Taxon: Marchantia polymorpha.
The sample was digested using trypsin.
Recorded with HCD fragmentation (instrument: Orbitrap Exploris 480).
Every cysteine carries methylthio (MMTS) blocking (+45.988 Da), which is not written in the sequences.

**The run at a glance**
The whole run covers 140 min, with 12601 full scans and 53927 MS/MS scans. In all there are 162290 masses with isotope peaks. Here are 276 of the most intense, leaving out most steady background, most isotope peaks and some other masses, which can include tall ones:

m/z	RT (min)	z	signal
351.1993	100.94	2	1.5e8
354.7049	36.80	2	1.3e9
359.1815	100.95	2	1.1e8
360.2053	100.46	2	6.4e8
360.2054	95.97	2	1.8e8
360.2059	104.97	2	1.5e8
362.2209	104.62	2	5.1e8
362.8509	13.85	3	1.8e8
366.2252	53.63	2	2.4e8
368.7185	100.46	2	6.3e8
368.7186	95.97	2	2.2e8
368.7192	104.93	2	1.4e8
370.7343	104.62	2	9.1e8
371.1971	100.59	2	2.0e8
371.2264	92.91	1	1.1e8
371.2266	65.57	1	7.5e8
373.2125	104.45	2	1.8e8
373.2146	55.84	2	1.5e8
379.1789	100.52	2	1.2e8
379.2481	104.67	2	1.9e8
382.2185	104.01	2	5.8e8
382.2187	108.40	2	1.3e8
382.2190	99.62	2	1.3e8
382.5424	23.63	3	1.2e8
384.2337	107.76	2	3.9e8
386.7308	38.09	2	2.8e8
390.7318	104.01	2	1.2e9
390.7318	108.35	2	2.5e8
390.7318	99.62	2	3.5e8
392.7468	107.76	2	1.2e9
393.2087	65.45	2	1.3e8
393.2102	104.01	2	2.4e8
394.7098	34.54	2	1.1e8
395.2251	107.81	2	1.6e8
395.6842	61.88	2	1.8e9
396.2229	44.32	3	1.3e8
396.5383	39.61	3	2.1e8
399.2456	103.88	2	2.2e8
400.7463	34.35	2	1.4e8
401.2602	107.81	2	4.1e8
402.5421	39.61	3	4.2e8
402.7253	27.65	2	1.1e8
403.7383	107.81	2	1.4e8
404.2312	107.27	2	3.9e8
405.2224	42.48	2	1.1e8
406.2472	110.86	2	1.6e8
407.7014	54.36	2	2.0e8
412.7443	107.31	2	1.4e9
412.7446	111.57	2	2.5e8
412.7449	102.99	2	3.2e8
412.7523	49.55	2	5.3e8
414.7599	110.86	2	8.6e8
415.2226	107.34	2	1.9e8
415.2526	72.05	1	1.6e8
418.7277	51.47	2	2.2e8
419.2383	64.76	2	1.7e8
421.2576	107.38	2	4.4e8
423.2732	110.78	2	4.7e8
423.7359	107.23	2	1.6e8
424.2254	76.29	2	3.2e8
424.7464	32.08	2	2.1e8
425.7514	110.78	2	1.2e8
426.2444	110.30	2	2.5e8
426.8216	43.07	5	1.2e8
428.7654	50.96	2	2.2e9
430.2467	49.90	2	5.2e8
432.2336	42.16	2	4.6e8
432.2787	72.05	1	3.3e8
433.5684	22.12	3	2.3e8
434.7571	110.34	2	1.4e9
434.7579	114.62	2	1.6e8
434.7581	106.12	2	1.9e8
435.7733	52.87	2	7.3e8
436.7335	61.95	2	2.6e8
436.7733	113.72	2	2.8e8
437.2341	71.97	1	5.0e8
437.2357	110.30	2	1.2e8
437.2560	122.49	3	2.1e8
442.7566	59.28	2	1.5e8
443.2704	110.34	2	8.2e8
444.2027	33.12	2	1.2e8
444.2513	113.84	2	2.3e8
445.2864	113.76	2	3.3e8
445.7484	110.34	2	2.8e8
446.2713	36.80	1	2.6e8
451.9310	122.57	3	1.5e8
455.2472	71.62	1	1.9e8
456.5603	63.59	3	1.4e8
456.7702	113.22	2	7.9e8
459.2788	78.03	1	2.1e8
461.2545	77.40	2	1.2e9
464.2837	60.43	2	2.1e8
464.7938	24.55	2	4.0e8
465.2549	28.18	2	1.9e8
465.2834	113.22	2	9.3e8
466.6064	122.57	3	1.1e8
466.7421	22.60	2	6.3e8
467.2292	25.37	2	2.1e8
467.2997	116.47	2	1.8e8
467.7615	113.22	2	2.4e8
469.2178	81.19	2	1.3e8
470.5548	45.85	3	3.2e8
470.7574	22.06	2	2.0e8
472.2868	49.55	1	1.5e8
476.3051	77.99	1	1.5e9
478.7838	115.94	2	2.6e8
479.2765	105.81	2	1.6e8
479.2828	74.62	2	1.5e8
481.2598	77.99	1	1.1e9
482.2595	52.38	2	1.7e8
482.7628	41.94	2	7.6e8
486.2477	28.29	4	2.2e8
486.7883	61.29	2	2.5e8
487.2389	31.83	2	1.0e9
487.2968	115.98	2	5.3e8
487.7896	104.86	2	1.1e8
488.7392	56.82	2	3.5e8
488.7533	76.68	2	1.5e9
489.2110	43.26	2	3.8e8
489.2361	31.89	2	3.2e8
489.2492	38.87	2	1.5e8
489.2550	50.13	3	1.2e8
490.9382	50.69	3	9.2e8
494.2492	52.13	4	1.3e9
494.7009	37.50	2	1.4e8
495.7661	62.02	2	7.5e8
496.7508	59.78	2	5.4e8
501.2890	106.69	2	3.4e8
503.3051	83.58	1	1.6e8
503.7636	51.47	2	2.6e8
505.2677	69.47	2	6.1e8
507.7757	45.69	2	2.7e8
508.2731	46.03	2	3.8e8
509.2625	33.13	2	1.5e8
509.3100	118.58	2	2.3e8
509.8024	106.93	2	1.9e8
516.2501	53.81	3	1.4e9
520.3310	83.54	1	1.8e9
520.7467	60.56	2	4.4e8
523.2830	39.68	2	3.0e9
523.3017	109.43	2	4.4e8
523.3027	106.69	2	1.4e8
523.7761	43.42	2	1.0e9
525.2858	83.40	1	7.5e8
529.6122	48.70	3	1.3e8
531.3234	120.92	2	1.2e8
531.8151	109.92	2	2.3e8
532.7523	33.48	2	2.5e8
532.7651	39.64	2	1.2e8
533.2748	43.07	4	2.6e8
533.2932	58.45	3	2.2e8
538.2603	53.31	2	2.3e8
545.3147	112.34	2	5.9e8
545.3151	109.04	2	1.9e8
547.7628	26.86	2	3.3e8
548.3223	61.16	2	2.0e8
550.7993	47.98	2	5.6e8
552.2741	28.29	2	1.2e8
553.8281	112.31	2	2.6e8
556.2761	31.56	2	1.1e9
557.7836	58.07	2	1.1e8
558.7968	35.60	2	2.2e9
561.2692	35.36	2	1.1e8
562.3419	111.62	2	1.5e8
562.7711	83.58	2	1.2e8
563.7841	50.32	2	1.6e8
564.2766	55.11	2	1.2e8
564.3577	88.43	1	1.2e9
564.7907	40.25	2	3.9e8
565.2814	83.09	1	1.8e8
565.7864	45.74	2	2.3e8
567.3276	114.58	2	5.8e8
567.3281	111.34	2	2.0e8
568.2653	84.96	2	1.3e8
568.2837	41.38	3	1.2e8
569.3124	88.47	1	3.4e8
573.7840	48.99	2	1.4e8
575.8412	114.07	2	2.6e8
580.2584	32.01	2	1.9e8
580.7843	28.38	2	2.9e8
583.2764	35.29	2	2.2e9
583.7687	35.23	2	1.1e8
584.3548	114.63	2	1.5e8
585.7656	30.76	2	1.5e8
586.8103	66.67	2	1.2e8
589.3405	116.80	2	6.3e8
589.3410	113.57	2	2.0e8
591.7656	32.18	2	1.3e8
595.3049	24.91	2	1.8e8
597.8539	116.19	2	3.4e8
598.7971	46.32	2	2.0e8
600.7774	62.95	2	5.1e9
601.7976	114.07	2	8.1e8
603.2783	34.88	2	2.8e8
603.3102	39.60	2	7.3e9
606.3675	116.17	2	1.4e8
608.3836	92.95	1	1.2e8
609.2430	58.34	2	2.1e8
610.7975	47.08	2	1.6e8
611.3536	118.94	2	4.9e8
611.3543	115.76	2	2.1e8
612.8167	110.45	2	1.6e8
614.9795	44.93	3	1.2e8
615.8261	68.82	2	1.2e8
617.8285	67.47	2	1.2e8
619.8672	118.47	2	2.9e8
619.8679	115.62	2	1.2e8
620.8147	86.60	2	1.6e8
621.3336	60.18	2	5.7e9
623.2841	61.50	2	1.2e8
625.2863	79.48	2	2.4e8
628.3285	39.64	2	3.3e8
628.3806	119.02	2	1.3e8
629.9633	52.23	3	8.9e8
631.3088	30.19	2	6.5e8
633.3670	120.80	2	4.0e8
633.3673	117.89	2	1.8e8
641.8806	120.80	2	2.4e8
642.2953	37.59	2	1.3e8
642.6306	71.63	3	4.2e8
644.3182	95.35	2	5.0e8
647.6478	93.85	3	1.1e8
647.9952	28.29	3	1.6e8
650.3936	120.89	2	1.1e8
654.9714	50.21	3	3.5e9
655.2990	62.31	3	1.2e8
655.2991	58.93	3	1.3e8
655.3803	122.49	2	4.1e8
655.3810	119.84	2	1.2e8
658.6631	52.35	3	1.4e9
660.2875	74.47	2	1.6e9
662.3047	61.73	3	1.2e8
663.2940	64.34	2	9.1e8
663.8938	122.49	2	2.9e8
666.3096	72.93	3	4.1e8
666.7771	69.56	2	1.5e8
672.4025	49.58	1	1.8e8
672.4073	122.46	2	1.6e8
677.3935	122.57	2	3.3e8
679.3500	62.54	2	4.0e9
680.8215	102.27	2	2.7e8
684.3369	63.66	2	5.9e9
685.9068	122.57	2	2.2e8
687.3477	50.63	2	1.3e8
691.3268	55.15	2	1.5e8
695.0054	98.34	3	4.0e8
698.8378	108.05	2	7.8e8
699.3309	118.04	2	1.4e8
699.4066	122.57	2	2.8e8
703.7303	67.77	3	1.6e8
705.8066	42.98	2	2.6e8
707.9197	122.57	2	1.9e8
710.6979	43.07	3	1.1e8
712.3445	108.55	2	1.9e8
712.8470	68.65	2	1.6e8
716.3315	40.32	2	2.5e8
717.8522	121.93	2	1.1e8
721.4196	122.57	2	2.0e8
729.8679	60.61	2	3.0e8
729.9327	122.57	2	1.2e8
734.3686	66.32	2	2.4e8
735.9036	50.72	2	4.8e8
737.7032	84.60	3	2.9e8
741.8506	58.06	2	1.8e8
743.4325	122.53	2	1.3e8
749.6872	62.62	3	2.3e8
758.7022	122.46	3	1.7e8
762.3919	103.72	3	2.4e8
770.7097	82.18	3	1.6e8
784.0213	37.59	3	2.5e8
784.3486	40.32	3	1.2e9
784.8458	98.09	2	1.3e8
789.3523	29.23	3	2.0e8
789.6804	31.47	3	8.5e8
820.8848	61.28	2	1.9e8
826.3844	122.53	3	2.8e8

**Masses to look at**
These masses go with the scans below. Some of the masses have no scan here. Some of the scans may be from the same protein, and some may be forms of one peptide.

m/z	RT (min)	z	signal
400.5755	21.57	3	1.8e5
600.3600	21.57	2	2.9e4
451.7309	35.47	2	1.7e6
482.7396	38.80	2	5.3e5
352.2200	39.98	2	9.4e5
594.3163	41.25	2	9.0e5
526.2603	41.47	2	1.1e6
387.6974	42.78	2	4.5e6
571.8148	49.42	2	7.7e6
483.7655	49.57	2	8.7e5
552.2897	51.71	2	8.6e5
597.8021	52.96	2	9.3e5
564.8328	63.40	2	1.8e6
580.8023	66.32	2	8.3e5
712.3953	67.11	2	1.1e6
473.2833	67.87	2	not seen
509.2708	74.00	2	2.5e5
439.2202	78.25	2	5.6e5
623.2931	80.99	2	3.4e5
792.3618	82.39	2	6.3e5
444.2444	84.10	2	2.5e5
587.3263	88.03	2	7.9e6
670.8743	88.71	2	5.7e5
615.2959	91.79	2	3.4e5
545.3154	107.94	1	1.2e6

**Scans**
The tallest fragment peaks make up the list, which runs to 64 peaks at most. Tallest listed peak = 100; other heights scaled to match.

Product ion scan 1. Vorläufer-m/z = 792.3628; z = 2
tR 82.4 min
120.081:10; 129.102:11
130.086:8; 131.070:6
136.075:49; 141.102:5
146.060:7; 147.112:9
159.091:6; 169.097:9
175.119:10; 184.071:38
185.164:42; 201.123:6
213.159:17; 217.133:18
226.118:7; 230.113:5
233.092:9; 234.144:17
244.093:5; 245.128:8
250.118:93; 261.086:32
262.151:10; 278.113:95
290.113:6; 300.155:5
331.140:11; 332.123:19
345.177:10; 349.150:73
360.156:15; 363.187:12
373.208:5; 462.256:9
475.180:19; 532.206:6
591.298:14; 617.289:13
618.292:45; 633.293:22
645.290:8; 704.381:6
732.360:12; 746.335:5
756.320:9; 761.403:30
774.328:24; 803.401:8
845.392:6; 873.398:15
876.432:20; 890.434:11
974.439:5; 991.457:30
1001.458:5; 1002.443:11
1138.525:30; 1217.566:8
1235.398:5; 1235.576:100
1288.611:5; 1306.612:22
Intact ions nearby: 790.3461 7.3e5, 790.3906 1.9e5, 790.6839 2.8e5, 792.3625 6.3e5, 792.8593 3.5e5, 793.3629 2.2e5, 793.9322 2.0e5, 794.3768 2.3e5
Best match: NYAPFDDGLEVESK (prob. 99%)
Protein: Fatty acid desaturase domain-containing protein (AXG93_2278s1000, A0A176WI48)
Explained peaks:
imm F 120.081
y1-H2O 129.102
y1-NH3 130.086
imm Y 136.075
int. AP-CO 141.102
y1 147.112
int. AP 169.097
int. PF-CO 217.133
y2 234.144
int. PF 245.128
a2 250.118
b2-NH3 261.086
b2 278.113
int. GLE 300.155
b3-H2O 331.140
b3-NH3 332.123
y3-H2O 345.177
b3 349.150
int. PFD 360.156
y3 363.187
y4 462.256
int. PFDD 475.180
int. PFDDG 532.206
y5 591.298
y11^2 618.292
int. PFDDGL 645.290
y6 704.381
y7 761.403
y8 876.432
y9 991.457
y10 1138.525
y11-H2O 1217.566
y11 1235.576
y12-H2O 1288.611
y12 1306.612

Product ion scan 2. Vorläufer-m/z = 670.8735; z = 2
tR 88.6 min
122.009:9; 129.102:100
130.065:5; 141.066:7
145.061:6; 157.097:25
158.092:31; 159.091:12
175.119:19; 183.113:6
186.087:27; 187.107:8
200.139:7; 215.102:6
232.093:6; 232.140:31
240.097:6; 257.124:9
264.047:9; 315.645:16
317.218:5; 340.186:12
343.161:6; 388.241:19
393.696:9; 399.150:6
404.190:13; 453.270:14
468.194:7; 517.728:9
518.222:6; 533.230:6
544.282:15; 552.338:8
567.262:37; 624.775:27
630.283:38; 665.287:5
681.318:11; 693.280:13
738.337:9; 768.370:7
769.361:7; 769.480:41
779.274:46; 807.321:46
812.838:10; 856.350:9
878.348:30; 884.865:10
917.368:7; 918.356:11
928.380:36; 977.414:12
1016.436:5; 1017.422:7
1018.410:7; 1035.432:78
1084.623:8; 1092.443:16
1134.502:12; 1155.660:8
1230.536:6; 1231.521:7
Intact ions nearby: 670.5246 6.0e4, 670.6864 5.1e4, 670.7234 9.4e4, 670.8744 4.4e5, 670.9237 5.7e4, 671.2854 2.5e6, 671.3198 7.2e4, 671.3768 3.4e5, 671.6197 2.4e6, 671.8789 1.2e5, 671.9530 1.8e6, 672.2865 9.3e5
Best match: NAADSIPLELVAK (prob. 90%)
Protein: Eukaryotic translation initiation factor 3 subunit K (Mp_5g18860, A0AAF6BJW0)
Explained peaks:
y1-H2O 129.102
a2 158.092
b2 186.087
y2-H2O 200.139
b3-NH3 240.097
b3 257.124
y3 317.218
y7 769.480
y10 1084.623
y11 1155.660

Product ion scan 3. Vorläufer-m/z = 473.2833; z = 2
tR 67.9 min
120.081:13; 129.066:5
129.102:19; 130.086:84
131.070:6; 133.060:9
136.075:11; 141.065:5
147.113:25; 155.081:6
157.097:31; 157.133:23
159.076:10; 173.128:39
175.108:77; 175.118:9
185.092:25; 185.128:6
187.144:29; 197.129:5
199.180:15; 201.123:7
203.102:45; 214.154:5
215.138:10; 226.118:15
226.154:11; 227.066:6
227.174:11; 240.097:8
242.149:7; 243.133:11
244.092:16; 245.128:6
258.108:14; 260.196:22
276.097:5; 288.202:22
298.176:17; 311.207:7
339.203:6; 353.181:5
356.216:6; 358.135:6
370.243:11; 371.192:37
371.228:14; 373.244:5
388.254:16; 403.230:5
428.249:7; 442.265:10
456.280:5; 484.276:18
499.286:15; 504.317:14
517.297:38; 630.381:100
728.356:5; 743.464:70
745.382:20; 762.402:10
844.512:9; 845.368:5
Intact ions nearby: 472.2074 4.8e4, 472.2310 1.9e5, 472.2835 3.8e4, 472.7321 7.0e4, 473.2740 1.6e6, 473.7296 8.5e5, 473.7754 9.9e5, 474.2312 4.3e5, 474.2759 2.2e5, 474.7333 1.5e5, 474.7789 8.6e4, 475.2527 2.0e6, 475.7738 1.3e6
Best match: TTILEQLK (prob. 99%)
Protein: ABC transporter domain-containing protein (AXG93_673s1320, A0A176WKS9)
Explained peaks:
y1-H2O 129.102
y1-NH3 130.086
y1 147.113
a2 175.108
b2-H2O 185.092
int. TI-CO 187.144
int. TI-H2O 197.129
int. IL-CO 199.180
b2 203.102
int. QL-CO 214.154
int. TI 215.138
int. IL 227.174
int. EQ-H2O 240.097
int. QL 242.149
int. LE 243.133
int. EQ 258.108
y2 260.196
b3-H2O 298.176
int. LEQ-H2O 353.181
int. ILE 356.216
y3-H2O 370.243
int. LEQ 371.192
y3-NH3 371.228
y3 388.254
int. ILEQ 484.276
y4-H2O 499.286
y4 517.297
y5 630.381
y6 743.464
y7 844.512

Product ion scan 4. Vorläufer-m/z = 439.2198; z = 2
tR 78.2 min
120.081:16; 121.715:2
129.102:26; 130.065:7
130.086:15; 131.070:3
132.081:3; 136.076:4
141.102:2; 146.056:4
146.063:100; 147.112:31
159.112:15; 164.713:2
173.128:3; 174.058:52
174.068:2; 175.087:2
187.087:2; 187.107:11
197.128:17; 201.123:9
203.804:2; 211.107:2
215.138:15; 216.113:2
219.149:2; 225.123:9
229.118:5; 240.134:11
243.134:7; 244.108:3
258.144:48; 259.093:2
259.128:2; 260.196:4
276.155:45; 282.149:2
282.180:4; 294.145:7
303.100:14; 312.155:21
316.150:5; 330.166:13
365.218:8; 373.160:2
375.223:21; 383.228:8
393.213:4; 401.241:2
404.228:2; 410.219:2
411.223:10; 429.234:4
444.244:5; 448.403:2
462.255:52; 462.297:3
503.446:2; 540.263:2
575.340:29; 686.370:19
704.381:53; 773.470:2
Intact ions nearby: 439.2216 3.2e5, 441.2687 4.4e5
Best match: [Acetyl]-MELSVEK (prob. 99%)
Protein: Adenosylhomocysteinase (AXG93_4360s1170, A0A176W2L4)
Explained peaks:
y1-H2O 129.102
y1-NH3 130.086
a1 146.063
y1 147.112
int. SV-CO 159.112
int. LS-CO 173.128
b1 174.058
int. SV 187.107
int. LS 201.123
int. VE-H2O 211.107
int. EL-CO 215.138
int. EL-H2O 225.123
int. VE 229.118
int. EL 243.134
y2-H2O 258.144
y2-NH3 259.128
y2 276.155
b2 303.100
int. ELS-H2O 312.155
int. SVE 316.150
int. ELS 330.166
y3 375.223
int. ELSV 429.234
y4-H2O 444.244
y4 462.255
y5 575.340
y6-H2O 686.370
y6 704.381

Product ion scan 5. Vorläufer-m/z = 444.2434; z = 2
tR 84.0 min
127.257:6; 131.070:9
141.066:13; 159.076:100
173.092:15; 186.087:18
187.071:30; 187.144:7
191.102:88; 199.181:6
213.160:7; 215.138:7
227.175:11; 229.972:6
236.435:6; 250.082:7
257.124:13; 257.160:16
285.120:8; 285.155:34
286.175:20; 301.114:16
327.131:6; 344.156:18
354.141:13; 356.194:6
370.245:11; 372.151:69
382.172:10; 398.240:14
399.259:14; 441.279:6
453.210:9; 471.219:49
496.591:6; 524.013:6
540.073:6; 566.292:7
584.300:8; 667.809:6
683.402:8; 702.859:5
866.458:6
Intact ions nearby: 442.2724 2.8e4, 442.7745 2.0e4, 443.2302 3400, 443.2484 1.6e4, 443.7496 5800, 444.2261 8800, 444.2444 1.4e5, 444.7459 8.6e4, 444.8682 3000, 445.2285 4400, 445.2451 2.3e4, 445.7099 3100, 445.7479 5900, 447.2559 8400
Best match: DAGGAVILTA (prob. 99%)
Protein: Large ribosomal subunit protein uL15/eL18 domain-containing protein (AXG93_1278s1100, A0A176WUG8)
Explained peaks:
a2 159.076
y2-H2O 173.092
int. AGG 186.087
b2 187.071
int. LT-CO 187.144
y2 191.102
int. IL-CO 199.181
int. VI 213.160
int. LT 215.138
int. IL 227.175
int. AGGA 257.124
int. GGAV 285.155
y3-H2O 286.175
b4 301.114
a5 344.156
b5-H2O 354.141
b5 372.151
y4-H2O 399.259
b6-H2O 453.210
b6 471.219
b7-H2O 566.292
b7 584.300
y8-H2O 683.402

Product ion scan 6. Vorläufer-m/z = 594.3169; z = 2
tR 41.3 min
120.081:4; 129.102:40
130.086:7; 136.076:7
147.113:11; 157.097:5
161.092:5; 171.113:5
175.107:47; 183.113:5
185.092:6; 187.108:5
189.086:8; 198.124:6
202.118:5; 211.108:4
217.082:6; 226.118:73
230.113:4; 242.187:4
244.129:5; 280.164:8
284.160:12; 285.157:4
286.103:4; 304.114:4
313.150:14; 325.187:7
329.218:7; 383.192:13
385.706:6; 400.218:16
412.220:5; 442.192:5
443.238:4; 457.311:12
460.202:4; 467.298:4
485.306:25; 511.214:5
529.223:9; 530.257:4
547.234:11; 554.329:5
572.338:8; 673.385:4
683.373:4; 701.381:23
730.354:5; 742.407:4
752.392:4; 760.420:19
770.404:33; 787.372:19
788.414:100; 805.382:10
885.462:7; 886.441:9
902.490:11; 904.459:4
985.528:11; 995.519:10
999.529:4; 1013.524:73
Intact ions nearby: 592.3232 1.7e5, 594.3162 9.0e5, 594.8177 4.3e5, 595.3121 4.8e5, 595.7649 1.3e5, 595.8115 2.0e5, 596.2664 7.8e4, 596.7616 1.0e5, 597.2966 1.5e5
Best match: KISGVSESPQVG (prob. 99%)
Protein: J domain-containing protein (MARPO_0030s0106, A0A2R6X8E7)
Explained peaks:
y2-H2O 157.097
y2 175.107
int. SP 185.092
int. VS 187.108
int. SE-CO 189.086
int. PQ-CO 198.124
int. SE 217.082
int. PQ 226.118
b2 242.187
int. SGV 244.129
y3-H2O 285.157
int. SES-H2O 286.103
int. SES 304.114
int. SPQ 313.150
int. PQV 325.187
b3 329.218
y4-NH3 383.192
b8-H2O^2 385.706
y4 400.218
int. SPQV 412.220
int. ESPQ 442.192
b9^2 443.238
a5 457.311
b5-H2O 467.298
b5 485.306
b6-H2O 554.329
b6 572.338
a7 673.385
b7-H2O 683.373
b7 701.381
a8 760.420
b8-H2O 770.404
b8 788.414
b9 885.462
a10 985.528
b10-H2O 995.519
b10 1013.524

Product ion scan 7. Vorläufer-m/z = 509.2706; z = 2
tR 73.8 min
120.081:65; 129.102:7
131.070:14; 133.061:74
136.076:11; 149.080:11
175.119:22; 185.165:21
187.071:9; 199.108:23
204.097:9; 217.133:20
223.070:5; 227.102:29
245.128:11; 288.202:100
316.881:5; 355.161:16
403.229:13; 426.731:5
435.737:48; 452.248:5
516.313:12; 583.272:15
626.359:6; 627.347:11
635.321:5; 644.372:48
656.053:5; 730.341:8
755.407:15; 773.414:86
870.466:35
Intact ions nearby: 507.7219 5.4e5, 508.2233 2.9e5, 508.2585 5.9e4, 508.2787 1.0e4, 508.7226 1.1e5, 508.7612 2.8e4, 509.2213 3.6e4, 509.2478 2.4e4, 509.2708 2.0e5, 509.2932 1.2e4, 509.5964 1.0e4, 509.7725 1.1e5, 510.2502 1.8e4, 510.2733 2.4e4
Best match: FPEQLDLR (prob. 99%)
Protein: ABC transporter domain-containing protein (AXG93_673s1320, A0A176WKS9)
Explained peaks:
imm F 120.081
y1 175.119
int. PE-CO 199.108
a2 217.133
int. PE 227.102
b2 245.128
y2 288.202
int. PEQ 355.161
y3 403.229
y7-H2O^2 426.731
y7^2 435.737
y4 516.313
int. PEQLD 583.272
y5-H2O 626.359
y5-NH3 627.347
y5 644.372
b6 730.341
y6-H2O 755.407
y6 773.414
y7 870.466

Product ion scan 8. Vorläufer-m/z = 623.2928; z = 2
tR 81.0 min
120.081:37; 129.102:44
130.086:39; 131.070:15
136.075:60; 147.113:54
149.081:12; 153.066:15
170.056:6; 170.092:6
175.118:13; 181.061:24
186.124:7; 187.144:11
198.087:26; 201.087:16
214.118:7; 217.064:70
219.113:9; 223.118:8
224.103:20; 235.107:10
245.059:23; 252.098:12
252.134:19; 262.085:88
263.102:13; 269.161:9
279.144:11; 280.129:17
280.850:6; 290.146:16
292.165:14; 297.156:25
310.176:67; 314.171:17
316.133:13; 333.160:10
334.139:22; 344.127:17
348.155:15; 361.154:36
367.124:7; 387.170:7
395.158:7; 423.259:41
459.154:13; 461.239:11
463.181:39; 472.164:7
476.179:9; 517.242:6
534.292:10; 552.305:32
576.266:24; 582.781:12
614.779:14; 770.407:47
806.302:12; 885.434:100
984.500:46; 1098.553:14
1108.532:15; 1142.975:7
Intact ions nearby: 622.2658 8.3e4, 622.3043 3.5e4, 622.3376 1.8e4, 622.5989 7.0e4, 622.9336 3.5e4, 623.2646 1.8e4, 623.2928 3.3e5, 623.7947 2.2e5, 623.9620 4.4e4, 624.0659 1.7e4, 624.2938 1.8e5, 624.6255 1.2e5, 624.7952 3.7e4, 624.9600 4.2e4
Best match: M[Oxidation]NVDFAELYK (prob. 99%)
Protein: ABC transporter domain-containing protein (AXG93_673s1320, A0A176WKS9)
Explained peaks:
imm F 120.081
y1-H2O 129.102
y1-NH3 130.086
imm Y 136.075
y1 147.113
int. NV-CO 186.124
b2-CH4SO 198.087
int. AE 201.087
int. NV 214.118
int. FA 219.113
int. DF-CO 235.107
b2-NH3 245.059
b2 262.085
int. DF 263.102
y2-H2O 292.165
b3-CH4SO 297.156
y2 310.176
int. AEL 314.171
a3 333.160
int. DFA 334.139
b3-NH3 344.127
int. FAE 348.155
b3 361.154
y3 423.259
b4-NH3 459.154
int. FAEL 461.239
int. DFAE 463.181
b4 476.179
y4-H2O 534.292
y4 552.305
p-NH3^2 614.779
y6 770.407
b7-NH3 806.302
y7 885.434
y8 984.500
y9 1098.553

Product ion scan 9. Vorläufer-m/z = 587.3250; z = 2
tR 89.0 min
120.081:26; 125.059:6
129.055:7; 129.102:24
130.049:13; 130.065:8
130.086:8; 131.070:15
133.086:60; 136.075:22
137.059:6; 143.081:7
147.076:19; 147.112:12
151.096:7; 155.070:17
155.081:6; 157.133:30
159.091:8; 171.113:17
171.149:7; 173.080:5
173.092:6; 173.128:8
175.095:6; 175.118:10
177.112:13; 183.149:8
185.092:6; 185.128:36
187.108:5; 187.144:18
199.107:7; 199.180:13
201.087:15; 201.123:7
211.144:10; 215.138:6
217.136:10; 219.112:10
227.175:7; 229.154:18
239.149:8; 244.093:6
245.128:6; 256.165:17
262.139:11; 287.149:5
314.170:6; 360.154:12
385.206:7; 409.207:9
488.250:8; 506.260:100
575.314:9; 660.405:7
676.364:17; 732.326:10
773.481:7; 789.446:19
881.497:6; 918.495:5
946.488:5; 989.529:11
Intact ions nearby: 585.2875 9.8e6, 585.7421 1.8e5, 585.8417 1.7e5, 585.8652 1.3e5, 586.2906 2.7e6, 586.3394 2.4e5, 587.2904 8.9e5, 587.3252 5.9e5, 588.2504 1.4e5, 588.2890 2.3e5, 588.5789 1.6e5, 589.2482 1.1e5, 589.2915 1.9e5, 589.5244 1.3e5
Best match: LAAELGIPFDK (prob. 90%)
Protein: ABC transporter domain-containing protein (AXG93_673s1320, A0A176WKS9)
Explained peaks:
imm F 120.081
y1-H2O 129.102
y1-NH3 130.086
y1 147.112
a2 157.133
b2 185.128
b3 256.165
y2 262.139
int. AEL 314.170
int. PFD 360.154
b4 385.206
y3 409.207
y4-H2O 488.250
y4 506.260
y6 676.364
y7 789.446
y8 918.495
y9 989.529

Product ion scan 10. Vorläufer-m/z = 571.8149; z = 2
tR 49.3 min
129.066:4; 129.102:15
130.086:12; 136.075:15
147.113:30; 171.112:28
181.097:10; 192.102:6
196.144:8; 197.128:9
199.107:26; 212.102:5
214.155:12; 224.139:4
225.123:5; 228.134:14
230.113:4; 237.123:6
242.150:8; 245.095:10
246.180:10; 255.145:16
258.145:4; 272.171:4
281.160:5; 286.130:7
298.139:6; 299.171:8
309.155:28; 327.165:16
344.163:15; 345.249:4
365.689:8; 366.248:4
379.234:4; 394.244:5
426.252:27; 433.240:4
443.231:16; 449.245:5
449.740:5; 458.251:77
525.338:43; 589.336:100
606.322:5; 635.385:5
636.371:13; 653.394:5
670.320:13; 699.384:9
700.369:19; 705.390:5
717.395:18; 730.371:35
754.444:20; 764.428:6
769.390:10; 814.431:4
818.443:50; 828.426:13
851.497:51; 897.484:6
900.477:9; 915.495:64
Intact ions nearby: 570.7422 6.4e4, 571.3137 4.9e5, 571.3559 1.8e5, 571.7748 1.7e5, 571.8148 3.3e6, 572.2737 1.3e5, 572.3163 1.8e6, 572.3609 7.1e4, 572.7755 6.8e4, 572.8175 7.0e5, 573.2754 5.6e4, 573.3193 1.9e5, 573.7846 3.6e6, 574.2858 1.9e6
Best match: GGLPTQPM[Oxidation]VVK (prob. 99%)
Protein: Large ribosomal subunit protein uL15/eL18 domain-containing protein (AXG93_1278s1100, A0A176WUG8)
Explained peaks:
y1-H2O 129.102
y1-NH3 130.086
y1 147.113
int. GL 171.112
int. PT-H2O 181.097
int. PT 199.107
int. TQ-H2O 212.102
b3 228.134
int. TQ 230.113
int. PM[Oxidation] 245.095
y2 246.180
int. PTQ-H2O 309.155
int. PTQ 327.165
int. PM[Oxidation]V 344.163
y3 345.249
y8-CH4SO^2 426.252
int. PM[Oxidation]VV 443.231
y8-H2O^2 449.245
y8-NH3^2 449.740
y8^2 458.251
y5-CH4SO 525.338
y5 589.336
y6-CH4SO 653.394
int. PTQPM[Oxidation]V 670.320
y6-NH3 700.369
y6 717.395
y7-CH4SO 754.444
y7 818.443
y8-CH4SO 851.497
y8-H2O 897.484
y8 915.495

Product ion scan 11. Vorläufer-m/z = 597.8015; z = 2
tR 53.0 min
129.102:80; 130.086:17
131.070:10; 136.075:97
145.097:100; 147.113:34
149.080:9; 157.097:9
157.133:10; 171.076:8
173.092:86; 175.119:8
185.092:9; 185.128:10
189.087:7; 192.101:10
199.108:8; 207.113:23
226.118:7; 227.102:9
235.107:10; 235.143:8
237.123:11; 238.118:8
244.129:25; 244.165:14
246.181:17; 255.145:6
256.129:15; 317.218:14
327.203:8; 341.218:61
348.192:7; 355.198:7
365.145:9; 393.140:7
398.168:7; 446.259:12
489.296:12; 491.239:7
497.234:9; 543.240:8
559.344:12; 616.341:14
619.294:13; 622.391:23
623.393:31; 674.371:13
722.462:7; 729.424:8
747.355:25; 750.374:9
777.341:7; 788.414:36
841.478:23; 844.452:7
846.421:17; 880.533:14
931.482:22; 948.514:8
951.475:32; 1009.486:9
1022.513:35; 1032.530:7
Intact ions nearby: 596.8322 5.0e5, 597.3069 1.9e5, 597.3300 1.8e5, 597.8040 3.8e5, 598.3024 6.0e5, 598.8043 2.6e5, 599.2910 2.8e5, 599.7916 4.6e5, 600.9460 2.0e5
Best match: TAAYNDIEAVK (prob. 99%)
Protein: glutamate-1-semialdehyde 2,1-aminomutase (MARPO_0094s0038, A0A2R6WG96)
Explained peaks:
y1-H2O 129.102
y1-NH3 130.086
imm Y 136.075
a2 145.097
y1 147.113
b2 173.092
int. AY-CO 207.113
b3-H2O 226.118
int. AY 235.107
b3 244.129
y2 246.181
y3 317.218
int. YND 393.140
y4 446.259
y5 559.344
y6 674.371
y7 788.414
y8 951.475
y9 1022.513

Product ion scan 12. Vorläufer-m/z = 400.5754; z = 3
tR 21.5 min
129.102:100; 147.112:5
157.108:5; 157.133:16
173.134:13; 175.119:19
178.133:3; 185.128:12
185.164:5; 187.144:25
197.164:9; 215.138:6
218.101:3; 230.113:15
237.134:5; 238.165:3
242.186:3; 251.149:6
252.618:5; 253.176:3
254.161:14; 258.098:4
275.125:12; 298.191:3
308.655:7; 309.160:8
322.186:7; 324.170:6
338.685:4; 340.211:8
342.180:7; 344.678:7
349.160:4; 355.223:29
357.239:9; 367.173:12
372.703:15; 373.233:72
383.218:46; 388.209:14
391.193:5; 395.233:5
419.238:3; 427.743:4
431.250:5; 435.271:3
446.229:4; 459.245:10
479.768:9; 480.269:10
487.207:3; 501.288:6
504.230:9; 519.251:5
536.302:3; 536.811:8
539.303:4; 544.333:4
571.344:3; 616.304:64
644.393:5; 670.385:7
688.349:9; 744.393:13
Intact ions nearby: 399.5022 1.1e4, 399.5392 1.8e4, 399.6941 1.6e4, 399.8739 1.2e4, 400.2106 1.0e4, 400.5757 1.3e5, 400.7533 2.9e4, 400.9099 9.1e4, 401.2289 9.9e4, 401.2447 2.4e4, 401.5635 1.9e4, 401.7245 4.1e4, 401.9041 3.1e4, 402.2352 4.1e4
Best match: KITIKPQTDR (prob. 99%)
Protein: Adenosylhomocysteinase (AXG93_4360s1170, A0A176W2L4)
Explained peaks:
y1-H2O 157.108
y1 175.119
b2 242.186
y5^2 308.655
y6^2 372.703
y3 391.193
y8^2 479.768
y8^2 isotope 480.269
y4 519.251
y5 616.304
y6 744.393

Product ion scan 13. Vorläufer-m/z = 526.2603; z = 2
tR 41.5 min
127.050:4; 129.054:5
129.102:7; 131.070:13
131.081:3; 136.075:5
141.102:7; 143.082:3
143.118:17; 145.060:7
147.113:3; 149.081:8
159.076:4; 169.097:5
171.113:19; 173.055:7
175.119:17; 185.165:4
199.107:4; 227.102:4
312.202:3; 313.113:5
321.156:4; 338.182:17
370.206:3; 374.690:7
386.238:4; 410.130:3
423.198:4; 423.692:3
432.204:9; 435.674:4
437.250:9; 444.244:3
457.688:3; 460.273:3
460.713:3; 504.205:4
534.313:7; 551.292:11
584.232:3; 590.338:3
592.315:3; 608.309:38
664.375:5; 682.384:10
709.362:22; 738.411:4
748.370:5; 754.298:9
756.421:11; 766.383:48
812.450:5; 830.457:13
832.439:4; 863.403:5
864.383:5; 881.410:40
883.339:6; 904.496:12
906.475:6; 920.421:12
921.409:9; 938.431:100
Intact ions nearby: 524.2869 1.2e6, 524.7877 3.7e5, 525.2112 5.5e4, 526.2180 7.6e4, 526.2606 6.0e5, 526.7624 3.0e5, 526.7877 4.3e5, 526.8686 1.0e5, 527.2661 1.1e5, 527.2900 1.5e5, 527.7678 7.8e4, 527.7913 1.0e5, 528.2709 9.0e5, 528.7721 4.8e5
Best match: LGN[Deamidated]GTGNVYR (prob. 99%)
Protein: non-specific serine/threonine protein kinase (AXG93_523s1220, A0A176VW87)
Explained peaks:
int. GT-CO 131.081
imm Y 136.075
a2 143.118
int. GN[Deamidated]-CO 145.060
int. GT 159.076
b2 171.113
int. GN[Deamidated] 173.055
y1 175.119
y2-NH3 321.156
y2 338.182
y7-H2O^2 374.690
y8-H2O^2 432.204
y3 437.250
y9-H2O^2 460.713
y4 551.292
y5 608.309
y6 709.362
y7-H2O 748.370
y7 766.383
y8-H2O 863.403
y8-NH3 864.383
y8 881.410
y9-H2O 920.421
y9-NH3 921.409
y9 938.431

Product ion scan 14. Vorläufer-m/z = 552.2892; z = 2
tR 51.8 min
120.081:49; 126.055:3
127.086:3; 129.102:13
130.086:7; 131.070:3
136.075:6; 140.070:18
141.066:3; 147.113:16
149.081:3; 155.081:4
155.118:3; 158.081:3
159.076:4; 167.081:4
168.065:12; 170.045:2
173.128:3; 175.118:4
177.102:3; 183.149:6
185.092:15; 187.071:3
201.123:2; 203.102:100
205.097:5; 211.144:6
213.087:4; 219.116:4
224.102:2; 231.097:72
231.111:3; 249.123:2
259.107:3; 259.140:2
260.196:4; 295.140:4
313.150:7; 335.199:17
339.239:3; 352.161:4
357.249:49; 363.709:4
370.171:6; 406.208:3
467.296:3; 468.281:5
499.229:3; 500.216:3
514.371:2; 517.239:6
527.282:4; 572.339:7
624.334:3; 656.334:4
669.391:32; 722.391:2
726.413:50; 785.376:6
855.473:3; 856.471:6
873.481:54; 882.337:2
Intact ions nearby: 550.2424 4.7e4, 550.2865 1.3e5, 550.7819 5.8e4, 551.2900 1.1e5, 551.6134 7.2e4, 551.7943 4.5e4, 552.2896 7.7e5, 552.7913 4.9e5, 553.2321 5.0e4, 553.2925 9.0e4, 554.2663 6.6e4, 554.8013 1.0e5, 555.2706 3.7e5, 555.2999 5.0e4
Best match: TEFGPSQPLK (prob. 99%)
Protein: Adenosylhomocysteinase (AXG93_4360s1170, A0A176W2L4)
Explained peaks:
imm F 120.081
int. GP-CO 127.086
y1-H2O 129.102
y1-NH3 130.086
y1 147.113
int. GP 155.081
int. PS-H2O 167.081
int. FG-CO 177.102
int. PL-CO 183.149
int. PS 185.092
a2 203.102
int. FG 205.097
int. PL 211.144
b2-H2O 213.087
b2 231.097
y2 260.196
int. PSQ-H2O 295.140
int. PSQ 313.150
y6^2 335.199
y3-H2O 339.239
y3 357.249
y7^2 363.709
int. GPSQ 370.171
y4-H2O 467.296
y4-NH3 468.281
y5 572.339
y6 669.391
y7 726.413
y8-H2O 855.473
y8 873.481

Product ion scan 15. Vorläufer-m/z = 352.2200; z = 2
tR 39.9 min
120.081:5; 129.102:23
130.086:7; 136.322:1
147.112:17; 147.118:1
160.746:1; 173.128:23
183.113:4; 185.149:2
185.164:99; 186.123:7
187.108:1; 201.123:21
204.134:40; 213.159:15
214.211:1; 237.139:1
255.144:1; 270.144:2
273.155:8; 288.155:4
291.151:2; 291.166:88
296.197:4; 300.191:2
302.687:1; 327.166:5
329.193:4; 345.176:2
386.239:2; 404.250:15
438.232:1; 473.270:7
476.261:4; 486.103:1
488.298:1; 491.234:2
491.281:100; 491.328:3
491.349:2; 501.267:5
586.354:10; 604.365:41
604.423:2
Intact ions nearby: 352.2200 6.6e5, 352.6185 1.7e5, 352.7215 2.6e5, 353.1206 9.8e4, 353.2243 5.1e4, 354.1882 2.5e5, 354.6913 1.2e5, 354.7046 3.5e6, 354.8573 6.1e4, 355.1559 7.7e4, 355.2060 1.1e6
Best match: VLSLSGK (prob. 99%)
Protein: Pyrroline-5-carboxylate reductase (AXG93_2960s1330, A0A176W7J1)
Explained peaks:
y1-H2O 129.102
y1-NH3 130.086
y1 147.112
int. LS-CO 173.128
int. LS-H2O 183.113
a2 185.164
y2-H2O 186.123
y2-NH3 187.108
int. LS 201.123
y2 204.134
b2 213.159
y5-H2O^2 237.139
int. SLS-H2O 270.144
y3-H2O 273.155
int. SLS 288.155
y3 291.166
b3 300.191
y6^2 302.687
int. SLSG 345.176
y4-H2O 386.239
y4 404.250
y5-H2O 473.270
y5 491.281
y6-H2O 586.354
y6 604.365

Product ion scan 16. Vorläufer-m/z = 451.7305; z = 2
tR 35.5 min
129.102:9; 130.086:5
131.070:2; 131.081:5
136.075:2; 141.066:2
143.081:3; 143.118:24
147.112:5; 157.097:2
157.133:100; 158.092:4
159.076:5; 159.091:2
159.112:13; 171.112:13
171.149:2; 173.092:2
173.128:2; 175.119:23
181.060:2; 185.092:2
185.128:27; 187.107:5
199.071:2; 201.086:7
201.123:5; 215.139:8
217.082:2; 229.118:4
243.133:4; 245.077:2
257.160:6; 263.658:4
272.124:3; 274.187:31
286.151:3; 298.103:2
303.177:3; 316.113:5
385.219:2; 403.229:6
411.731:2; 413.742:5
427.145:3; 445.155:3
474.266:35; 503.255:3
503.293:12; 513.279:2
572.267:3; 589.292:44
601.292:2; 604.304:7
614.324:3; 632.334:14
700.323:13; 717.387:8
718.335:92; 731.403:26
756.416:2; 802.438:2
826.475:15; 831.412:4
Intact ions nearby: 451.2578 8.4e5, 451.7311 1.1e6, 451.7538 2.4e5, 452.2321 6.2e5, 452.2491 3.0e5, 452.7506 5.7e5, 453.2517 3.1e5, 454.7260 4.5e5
Best match: ALEDAEVR (prob. 99%)
Protein: Fatty acid desaturase domain-containing protein (AXG93_2278s1000, A0A176WI48)
Explained peaks:
a2 157.133
y1-NH3 158.092
int. AE-CO 173.092
y1 175.119
b2 185.128
int. AE 201.086
int. EV-CO 201.123
int. LE-CO 215.139
int. ED-CO 217.082
int. EV 229.118
int. LE 243.133
int. ED 245.077
y2-NH3 257.160
y2 274.187
int. EDA-H2O 298.103
int. EDA 316.113
y3-H2O 385.219
y3 403.229
int. EDAE 445.155
y4 474.266
y5-NH3 572.267
y5 589.292
y6-H2O 700.323
y6 718.335
y7 831.412

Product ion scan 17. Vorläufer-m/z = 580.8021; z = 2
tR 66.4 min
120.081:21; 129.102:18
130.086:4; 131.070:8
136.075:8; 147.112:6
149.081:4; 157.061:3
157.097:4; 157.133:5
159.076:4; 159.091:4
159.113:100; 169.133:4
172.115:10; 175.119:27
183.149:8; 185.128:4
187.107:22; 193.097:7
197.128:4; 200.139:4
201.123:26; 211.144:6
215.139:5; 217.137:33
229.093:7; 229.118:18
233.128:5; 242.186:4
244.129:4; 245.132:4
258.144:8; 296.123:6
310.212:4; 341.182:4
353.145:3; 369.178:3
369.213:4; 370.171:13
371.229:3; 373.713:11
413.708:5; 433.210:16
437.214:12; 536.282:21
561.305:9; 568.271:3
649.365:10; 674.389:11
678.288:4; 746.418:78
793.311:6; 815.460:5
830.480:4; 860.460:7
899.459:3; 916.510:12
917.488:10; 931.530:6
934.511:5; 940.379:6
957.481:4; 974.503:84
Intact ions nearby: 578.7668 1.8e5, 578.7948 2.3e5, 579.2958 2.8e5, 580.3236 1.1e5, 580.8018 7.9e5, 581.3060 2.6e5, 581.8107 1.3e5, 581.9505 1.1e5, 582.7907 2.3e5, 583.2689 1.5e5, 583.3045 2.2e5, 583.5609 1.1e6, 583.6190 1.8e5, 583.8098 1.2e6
Best match: SVGGNPIVFDR (prob. 90%)
Protein: glutamate-1-semialdehyde 2,1-aminomutase (MARPO_0094s0038, A0A2R6WG96)
Explained peaks:
imm F 120.081
int. VG-CO 129.102
int. VG 157.097
a2 159.113
y1 175.119
int. PI-CO 183.149
b2 187.107
int. PI 211.144
int. GGN 229.093
b3 244.129
int. PIV 310.212
y6^2 373.713
y3 437.214
y4 536.282
y5 649.365
y6 746.418
y7 860.460
y8 917.488
y9-NH3 957.481
y9 974.503

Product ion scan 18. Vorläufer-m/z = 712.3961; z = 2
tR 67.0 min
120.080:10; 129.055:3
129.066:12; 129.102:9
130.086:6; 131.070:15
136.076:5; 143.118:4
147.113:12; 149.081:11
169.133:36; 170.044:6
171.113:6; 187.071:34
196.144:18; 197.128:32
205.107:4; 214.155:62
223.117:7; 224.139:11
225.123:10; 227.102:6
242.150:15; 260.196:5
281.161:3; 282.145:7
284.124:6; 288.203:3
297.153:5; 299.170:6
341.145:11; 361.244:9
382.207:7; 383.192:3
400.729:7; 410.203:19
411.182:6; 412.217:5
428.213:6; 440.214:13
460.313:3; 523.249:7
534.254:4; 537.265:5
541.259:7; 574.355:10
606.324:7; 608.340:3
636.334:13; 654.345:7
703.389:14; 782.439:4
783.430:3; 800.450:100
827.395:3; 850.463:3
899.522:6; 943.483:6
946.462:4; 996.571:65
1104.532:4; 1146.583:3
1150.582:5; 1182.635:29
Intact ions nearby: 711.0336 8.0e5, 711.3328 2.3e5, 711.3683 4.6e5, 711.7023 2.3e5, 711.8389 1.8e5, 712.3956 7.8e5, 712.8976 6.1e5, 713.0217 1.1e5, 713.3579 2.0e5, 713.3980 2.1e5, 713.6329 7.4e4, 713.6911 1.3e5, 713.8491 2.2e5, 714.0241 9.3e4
Best match: QIGEPVPENVTLK (prob. 90%)
Protein: Fatty acid desaturase domain-containing protein (AXG93_2278s1000, A0A176WI48)
Explained peaks:
y1-H2O 129.102
y1-NH3 130.086
int. IG-CO 143.118
y1 147.113
int. PV-CO 169.133
int. IG 171.113
int. GE 187.071
int. PV 197.128
a2 214.155
b2-H2O 224.139
b2-NH3 225.123
int. EP 227.102
b2 242.150
y2 260.196
b3-H2O 281.161
b3-NH3 282.145
int. GEP 284.124
b3 299.170
int. PEN 341.145
y3 361.244
int. GEPV 383.192
y7^2 400.729
b4-H2O 410.203
b4-NH3 411.182
b4 428.213
int. VPEN 440.214
y4 460.313
int. PVPEN 537.265
int. PENVT 541.259
y5 574.355
b6-H2O 606.324
int. PVPENV 636.334
int. PENVTL 654.345
y7-H2O 782.439
y7-NH3 783.430
y7 800.450
y8 899.522
b9-H2O 946.462
y9 996.571
b11-H2O 1146.583
y11 1182.635

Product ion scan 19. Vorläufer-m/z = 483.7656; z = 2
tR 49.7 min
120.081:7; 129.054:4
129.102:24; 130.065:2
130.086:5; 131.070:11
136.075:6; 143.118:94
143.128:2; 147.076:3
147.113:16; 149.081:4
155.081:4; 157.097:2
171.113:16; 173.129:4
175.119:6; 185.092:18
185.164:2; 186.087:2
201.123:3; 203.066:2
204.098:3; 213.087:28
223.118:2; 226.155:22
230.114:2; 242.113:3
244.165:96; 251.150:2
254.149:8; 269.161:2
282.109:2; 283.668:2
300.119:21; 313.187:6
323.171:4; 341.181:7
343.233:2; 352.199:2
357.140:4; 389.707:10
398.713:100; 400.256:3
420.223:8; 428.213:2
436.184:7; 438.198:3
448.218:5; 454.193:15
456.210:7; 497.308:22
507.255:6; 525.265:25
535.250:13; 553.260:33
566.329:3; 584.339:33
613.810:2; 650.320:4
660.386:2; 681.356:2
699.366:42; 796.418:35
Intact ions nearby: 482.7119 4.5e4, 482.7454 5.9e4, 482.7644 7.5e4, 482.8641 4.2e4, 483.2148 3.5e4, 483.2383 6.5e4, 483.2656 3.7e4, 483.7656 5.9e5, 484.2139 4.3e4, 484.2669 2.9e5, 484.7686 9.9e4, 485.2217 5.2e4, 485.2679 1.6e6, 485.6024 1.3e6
Best match: GLPDSPGVPK (prob. 99%)
Protein: glutamate-1-semialdehyde 2,1-aminomutase (MARPO_0094s0038, A0A2R6WG96)
Explained peaks:
y1-H2O 129.102
y1-NH3 130.086
a2 143.118
y1 147.113
int. PG 155.081
int. GV 157.097
b2 171.113
int. SP 185.092
int. DS 203.066
int. PD 213.087
y2-H2O 226.155
int. SPG 242.113
y2 244.165
int. PGV 254.149
int. PDS-H2O 282.109
y6-H2O^2 283.668
int. PDS 300.119
y7-H2O^2 341.181
y3 343.233
int. DSPG 357.140
y8-H2O^2 389.707
y8^2 398.713
y4 400.256
int. PDSPG 454.193
y5 497.308
int. PDSPGV 553.260
y6-H2O 566.329
y6 584.339
y7-H2O 681.356
y7 699.366
y8 796.418

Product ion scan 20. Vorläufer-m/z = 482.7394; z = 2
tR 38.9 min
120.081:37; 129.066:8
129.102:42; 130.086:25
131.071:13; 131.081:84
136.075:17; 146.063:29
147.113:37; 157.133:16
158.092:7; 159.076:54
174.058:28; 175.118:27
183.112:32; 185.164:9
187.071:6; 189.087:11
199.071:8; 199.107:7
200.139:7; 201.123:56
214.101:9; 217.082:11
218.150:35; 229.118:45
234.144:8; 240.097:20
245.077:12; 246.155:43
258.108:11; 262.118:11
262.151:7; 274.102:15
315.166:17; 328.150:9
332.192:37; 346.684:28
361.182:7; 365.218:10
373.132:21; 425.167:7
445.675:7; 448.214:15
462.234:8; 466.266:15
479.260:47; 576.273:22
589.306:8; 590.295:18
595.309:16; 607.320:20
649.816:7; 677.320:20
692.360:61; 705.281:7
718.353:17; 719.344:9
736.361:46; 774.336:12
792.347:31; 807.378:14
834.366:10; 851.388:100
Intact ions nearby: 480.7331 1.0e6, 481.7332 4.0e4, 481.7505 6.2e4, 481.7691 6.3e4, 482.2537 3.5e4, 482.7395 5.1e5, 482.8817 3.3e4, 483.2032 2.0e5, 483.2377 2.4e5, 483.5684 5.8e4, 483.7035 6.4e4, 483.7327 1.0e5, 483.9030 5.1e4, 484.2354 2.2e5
Best match: LDEQFNAK (prob. 99%)
Protein: non-specific serine/threonine protein kinase (AXG93_523s1220, A0A176VW87)
Explained peaks:
imm F 120.081
y1-H2O 129.102
y1-NH3 130.086
y1 147.113
y2-H2O 200.139
a2 201.123
y2 218.150
b2 229.118
y3-NH3 315.166
y3 332.192
int. DEQ 373.132
y4-NH3 462.234
y4 479.260
y5-NH3 590.295
y5 607.320
y6-H2O 718.353
y6 736.361
y7-NH3 834.366
y7 851.388

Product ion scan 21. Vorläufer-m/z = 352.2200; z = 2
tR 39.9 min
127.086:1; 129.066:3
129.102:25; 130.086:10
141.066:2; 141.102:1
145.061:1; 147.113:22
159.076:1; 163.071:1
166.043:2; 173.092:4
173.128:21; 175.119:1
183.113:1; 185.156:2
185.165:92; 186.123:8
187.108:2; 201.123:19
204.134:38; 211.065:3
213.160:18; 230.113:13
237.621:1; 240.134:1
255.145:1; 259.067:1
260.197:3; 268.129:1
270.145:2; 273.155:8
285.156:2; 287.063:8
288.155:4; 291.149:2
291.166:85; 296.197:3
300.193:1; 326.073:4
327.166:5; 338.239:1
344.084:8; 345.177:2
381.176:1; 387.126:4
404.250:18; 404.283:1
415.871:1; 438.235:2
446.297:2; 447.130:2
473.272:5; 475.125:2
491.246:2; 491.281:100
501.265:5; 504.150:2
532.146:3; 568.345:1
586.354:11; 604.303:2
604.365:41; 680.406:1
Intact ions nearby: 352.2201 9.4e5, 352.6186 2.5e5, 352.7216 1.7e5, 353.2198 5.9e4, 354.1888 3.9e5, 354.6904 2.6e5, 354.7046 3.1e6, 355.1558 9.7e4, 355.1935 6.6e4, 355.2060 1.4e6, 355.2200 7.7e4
The same precursor as scan 15 and at about the same time. Recurring here: scan 15's b2, b3, y1, y2, y3, y4, y5 and y6.
Best match: VLSLSGK (prob. 99%)
Protein: Pyrroline-5-carboxylate reductase (AXG93_2960s1330, A0A176W7J1)
Explained peaks:
y1-H2O 129.102
y1-NH3 130.086
int. SG 145.061
y1 147.113
int. LS-CO 173.128
int. LS-H2O 183.113
a2 185.165
y2-H2O 186.123
y2-NH3 187.108
int. LS 201.123
y2 204.134
b2 213.160
int. SLS-H2O 270.145
y3-H2O 273.155
int. SLS 288.155
y3 291.166
b3 300.193
int. SLSG 345.177
y4 404.250
y5-H2O 473.272
y5 491.281
y6-H2O 586.354
y6 604.365

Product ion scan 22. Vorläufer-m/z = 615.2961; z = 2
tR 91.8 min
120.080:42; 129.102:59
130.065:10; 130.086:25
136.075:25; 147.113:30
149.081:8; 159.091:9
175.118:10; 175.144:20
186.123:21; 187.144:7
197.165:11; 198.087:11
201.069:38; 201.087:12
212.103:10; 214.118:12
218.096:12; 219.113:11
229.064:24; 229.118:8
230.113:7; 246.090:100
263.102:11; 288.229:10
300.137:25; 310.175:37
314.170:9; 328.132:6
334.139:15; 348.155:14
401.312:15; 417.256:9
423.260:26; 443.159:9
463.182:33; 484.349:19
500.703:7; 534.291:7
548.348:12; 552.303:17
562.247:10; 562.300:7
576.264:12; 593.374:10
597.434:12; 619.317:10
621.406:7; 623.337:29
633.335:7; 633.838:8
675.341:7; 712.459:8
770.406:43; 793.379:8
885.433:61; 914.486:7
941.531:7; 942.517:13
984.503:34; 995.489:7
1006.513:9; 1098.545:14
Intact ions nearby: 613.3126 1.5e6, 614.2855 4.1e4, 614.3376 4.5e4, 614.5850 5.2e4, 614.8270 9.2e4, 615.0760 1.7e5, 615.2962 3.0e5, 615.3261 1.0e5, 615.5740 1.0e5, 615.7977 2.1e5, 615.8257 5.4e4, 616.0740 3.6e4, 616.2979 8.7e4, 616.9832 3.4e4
Against scan 8, the neutral mass is about 15.99 Da lighter. Shared peaks include scan 8's y1, y2, y3, y4, y6, y7, y8 and y9. Moved by the same mass: scan 8's b2 to 246.090.
Best match: MNVDFAELYK (prob. 99%)
Protein: ABC transporter domain-containing protein (AXG93_673s1320, A0A176WKS9)
Explained peaks:
imm F 120.080
y1-H2O 129.102
y1-NH3 130.086
imm Y 136.075
y1 147.113
int. NV-CO 186.123
int. AE 201.087
int. NV 214.118
a2 218.096
int. FA 219.113
b2-NH3 229.064
b2 246.090
int. DF 263.102
y2 310.175
int. AEL 314.170
b3-NH3 328.132
int. DFA 334.139
int. FAE 348.155
y3 423.260
b4-NH3 443.159
int. DFAE 463.182
y4-H2O 534.291
y4 552.303
y5 623.337
y6 770.406
y7 885.433
y8 984.503
y9 1098.545

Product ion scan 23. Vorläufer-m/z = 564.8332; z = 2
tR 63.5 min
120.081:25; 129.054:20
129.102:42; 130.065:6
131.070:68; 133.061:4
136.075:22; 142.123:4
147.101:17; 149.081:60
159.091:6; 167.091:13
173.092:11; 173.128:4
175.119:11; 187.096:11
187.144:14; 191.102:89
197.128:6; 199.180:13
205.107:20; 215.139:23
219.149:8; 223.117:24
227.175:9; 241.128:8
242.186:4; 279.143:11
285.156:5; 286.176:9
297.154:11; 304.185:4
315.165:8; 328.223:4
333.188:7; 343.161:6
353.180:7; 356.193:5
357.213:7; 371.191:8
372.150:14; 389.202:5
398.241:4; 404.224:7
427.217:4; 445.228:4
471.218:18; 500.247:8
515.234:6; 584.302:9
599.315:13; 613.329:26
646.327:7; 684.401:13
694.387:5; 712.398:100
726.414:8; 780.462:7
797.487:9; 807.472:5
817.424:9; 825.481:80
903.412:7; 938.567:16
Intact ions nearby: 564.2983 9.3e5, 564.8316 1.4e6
Relative to scan 5, this peptide measures about 241.18 Da heavier. Recurring here: that scan's y2. Moved by the same mass: scan 5's b5 to 613.329 (b7 here), b6 to 712.398 (b8 here), b7 to 825.481 (b9 here).
Best match: IKDAGGAVILTA (prob. 99%)
Protein: Large ribosomal subunit protein uL15/eL18 domain-containing protein (AXG93_1278s1100, A0A176WUG8)
Explained peaks:
y2-H2O 173.092
y2 191.102
b2 242.186
int. GGAV 285.156
y3-H2O 286.176
y3 304.185
int. KDA 315.165
int. ILT 328.223
b3 357.213
b7 613.329
a8 684.401
b8-H2O 694.387
b8 712.398
a9 797.487
b9-H2O 807.472
b9 825.481
b10 938.567

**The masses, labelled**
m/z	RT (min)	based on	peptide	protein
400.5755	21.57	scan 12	KITIKPQTDR	Adenosylhomocysteinase (A0A176W2L4)
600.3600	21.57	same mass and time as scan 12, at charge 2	KITIKPQTDR	Adenosylhomocysteinase (A0A176W2L4)
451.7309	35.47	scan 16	ALEDAEVR	Fatty acid desaturase domain-containing protein (A0A176WI48)
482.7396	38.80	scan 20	LDEQFNAK	non-specific serine/threonine protein kinase (A0A176VW87)
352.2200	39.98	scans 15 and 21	VLSLSGK	Pyrroline-5-carboxylate reductase (A0A176W7J1)
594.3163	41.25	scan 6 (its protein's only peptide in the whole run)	KISGVSESPQVG	J domain-containing protein (A0A2R6X8E7) (rests on one peptide)
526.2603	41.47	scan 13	LGN[Deamidated]GTGNVYR	non-specific serine/threonine protein kinase (A0A176VW87)
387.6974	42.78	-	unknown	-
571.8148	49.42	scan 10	GGLPTQPM[Oxidation]VVK	Large ribosomal subunit protein uL15/eL18 domain-containing protein (A0A176WUG8)
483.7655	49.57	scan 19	GLPDSPGVPK	glutamate-1-semialdehyde 2,1-aminomutase (A0A2R6WG96)
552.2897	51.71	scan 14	TEFGPSQPLK	Adenosylhomocysteinase (A0A176W2L4)
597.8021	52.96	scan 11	TAAYNDIEAVK	glutamate-1-semialdehyde 2,1-aminomutase (A0A2R6WG96)
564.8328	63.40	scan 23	IKDAGGAVILTA	Large ribosomal subunit protein uL15/eL18 domain-containing protein (A0A176WUG8)
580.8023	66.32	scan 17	SVGGNPIVFDR	glutamate-1-semialdehyde 2,1-aminomutase (A0A2R6WG96)
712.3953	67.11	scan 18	QIGEPVPENVTLK	Fatty acid desaturase domain-containing protein (A0A176WI48)
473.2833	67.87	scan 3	TTILEQLK	ABC transporter domain-containing protein (A0A176WKS9)
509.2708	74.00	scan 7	FPEQLDLR	ABC transporter domain-containing protein (A0A176WKS9)
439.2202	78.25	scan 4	[Acetyl]-MELSVEK	Adenosylhomocysteinase (A0A176W2L4)
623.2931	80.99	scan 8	M[Oxidation]NVDFAELYK	ABC transporter domain-containing protein (A0A176WKS9)
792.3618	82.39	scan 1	NYAPFDDGLEVESK	Fatty acid desaturase domain-containing protein (A0A176WI48)
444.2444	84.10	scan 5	DAGGAVILTA	Large ribosomal subunit protein uL15/eL18 domain-containing protein (A0A176WUG8)
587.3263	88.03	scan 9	LAAELGIPFDK	ABC transporter domain-containing protein (A0A176WKS9)
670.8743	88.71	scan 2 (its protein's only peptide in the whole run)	NAADSIPLELVAK	Eukaryotic translation initiation factor 3 subunit K (A0AAF6BJW0) (rests on one peptide)
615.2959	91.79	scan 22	MNVDFAELYK	ABC transporter domain-containing protein (A0A176WKS9)
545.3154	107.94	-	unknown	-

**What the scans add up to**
- Scans 1, 16 and 18: 3 peptides of Fatty acid desaturase domain-containing protein (AXG93_2278s1000, A0A176WI48). These scans cover residues 91-98, 109-121 and 435-448 of its 461 residues.
- Scans 3, 7, 8, 9 and 22: 4 peptides of ABC transporter domain-containing protein (AXG93_673s1320, A0A176WKS9). These scans cover residues 80-87, 92-99, 501-511 and 1195-1204 of its 1498 residues.
- Scans 4, 12 and 14: 3 peptides of Adenosylhomocysteinase (AXG93_4360s1170, A0A176W2L4). These scans cover residues 116-122, 159-168 and 483-492 of its 600 residues.
- Scans 5, 10 and 23: 3 peptides of Large ribosomal subunit protein uL15/eL18 domain-containing protein (AXG93_1278s1100, A0A176WUG8). These scans cover residues 805-815 and 827-838 of its 838 residues.
- Scans 11, 17 and 19: 3 peptides of glutamate-1-semialdehyde 2,1-aminomutase (MARPO_0094s0038, A0A2R6WG96). These scans cover residues 85-95, 218-227 and 235-245 of its 482 residues.
- Scans 13 and 20: 2 peptides of non-specific serine/threonine protein kinase (AXG93_523s1220, A0A176VW87). These scans cover residues 422-431 and 550-557 of its 726 residues.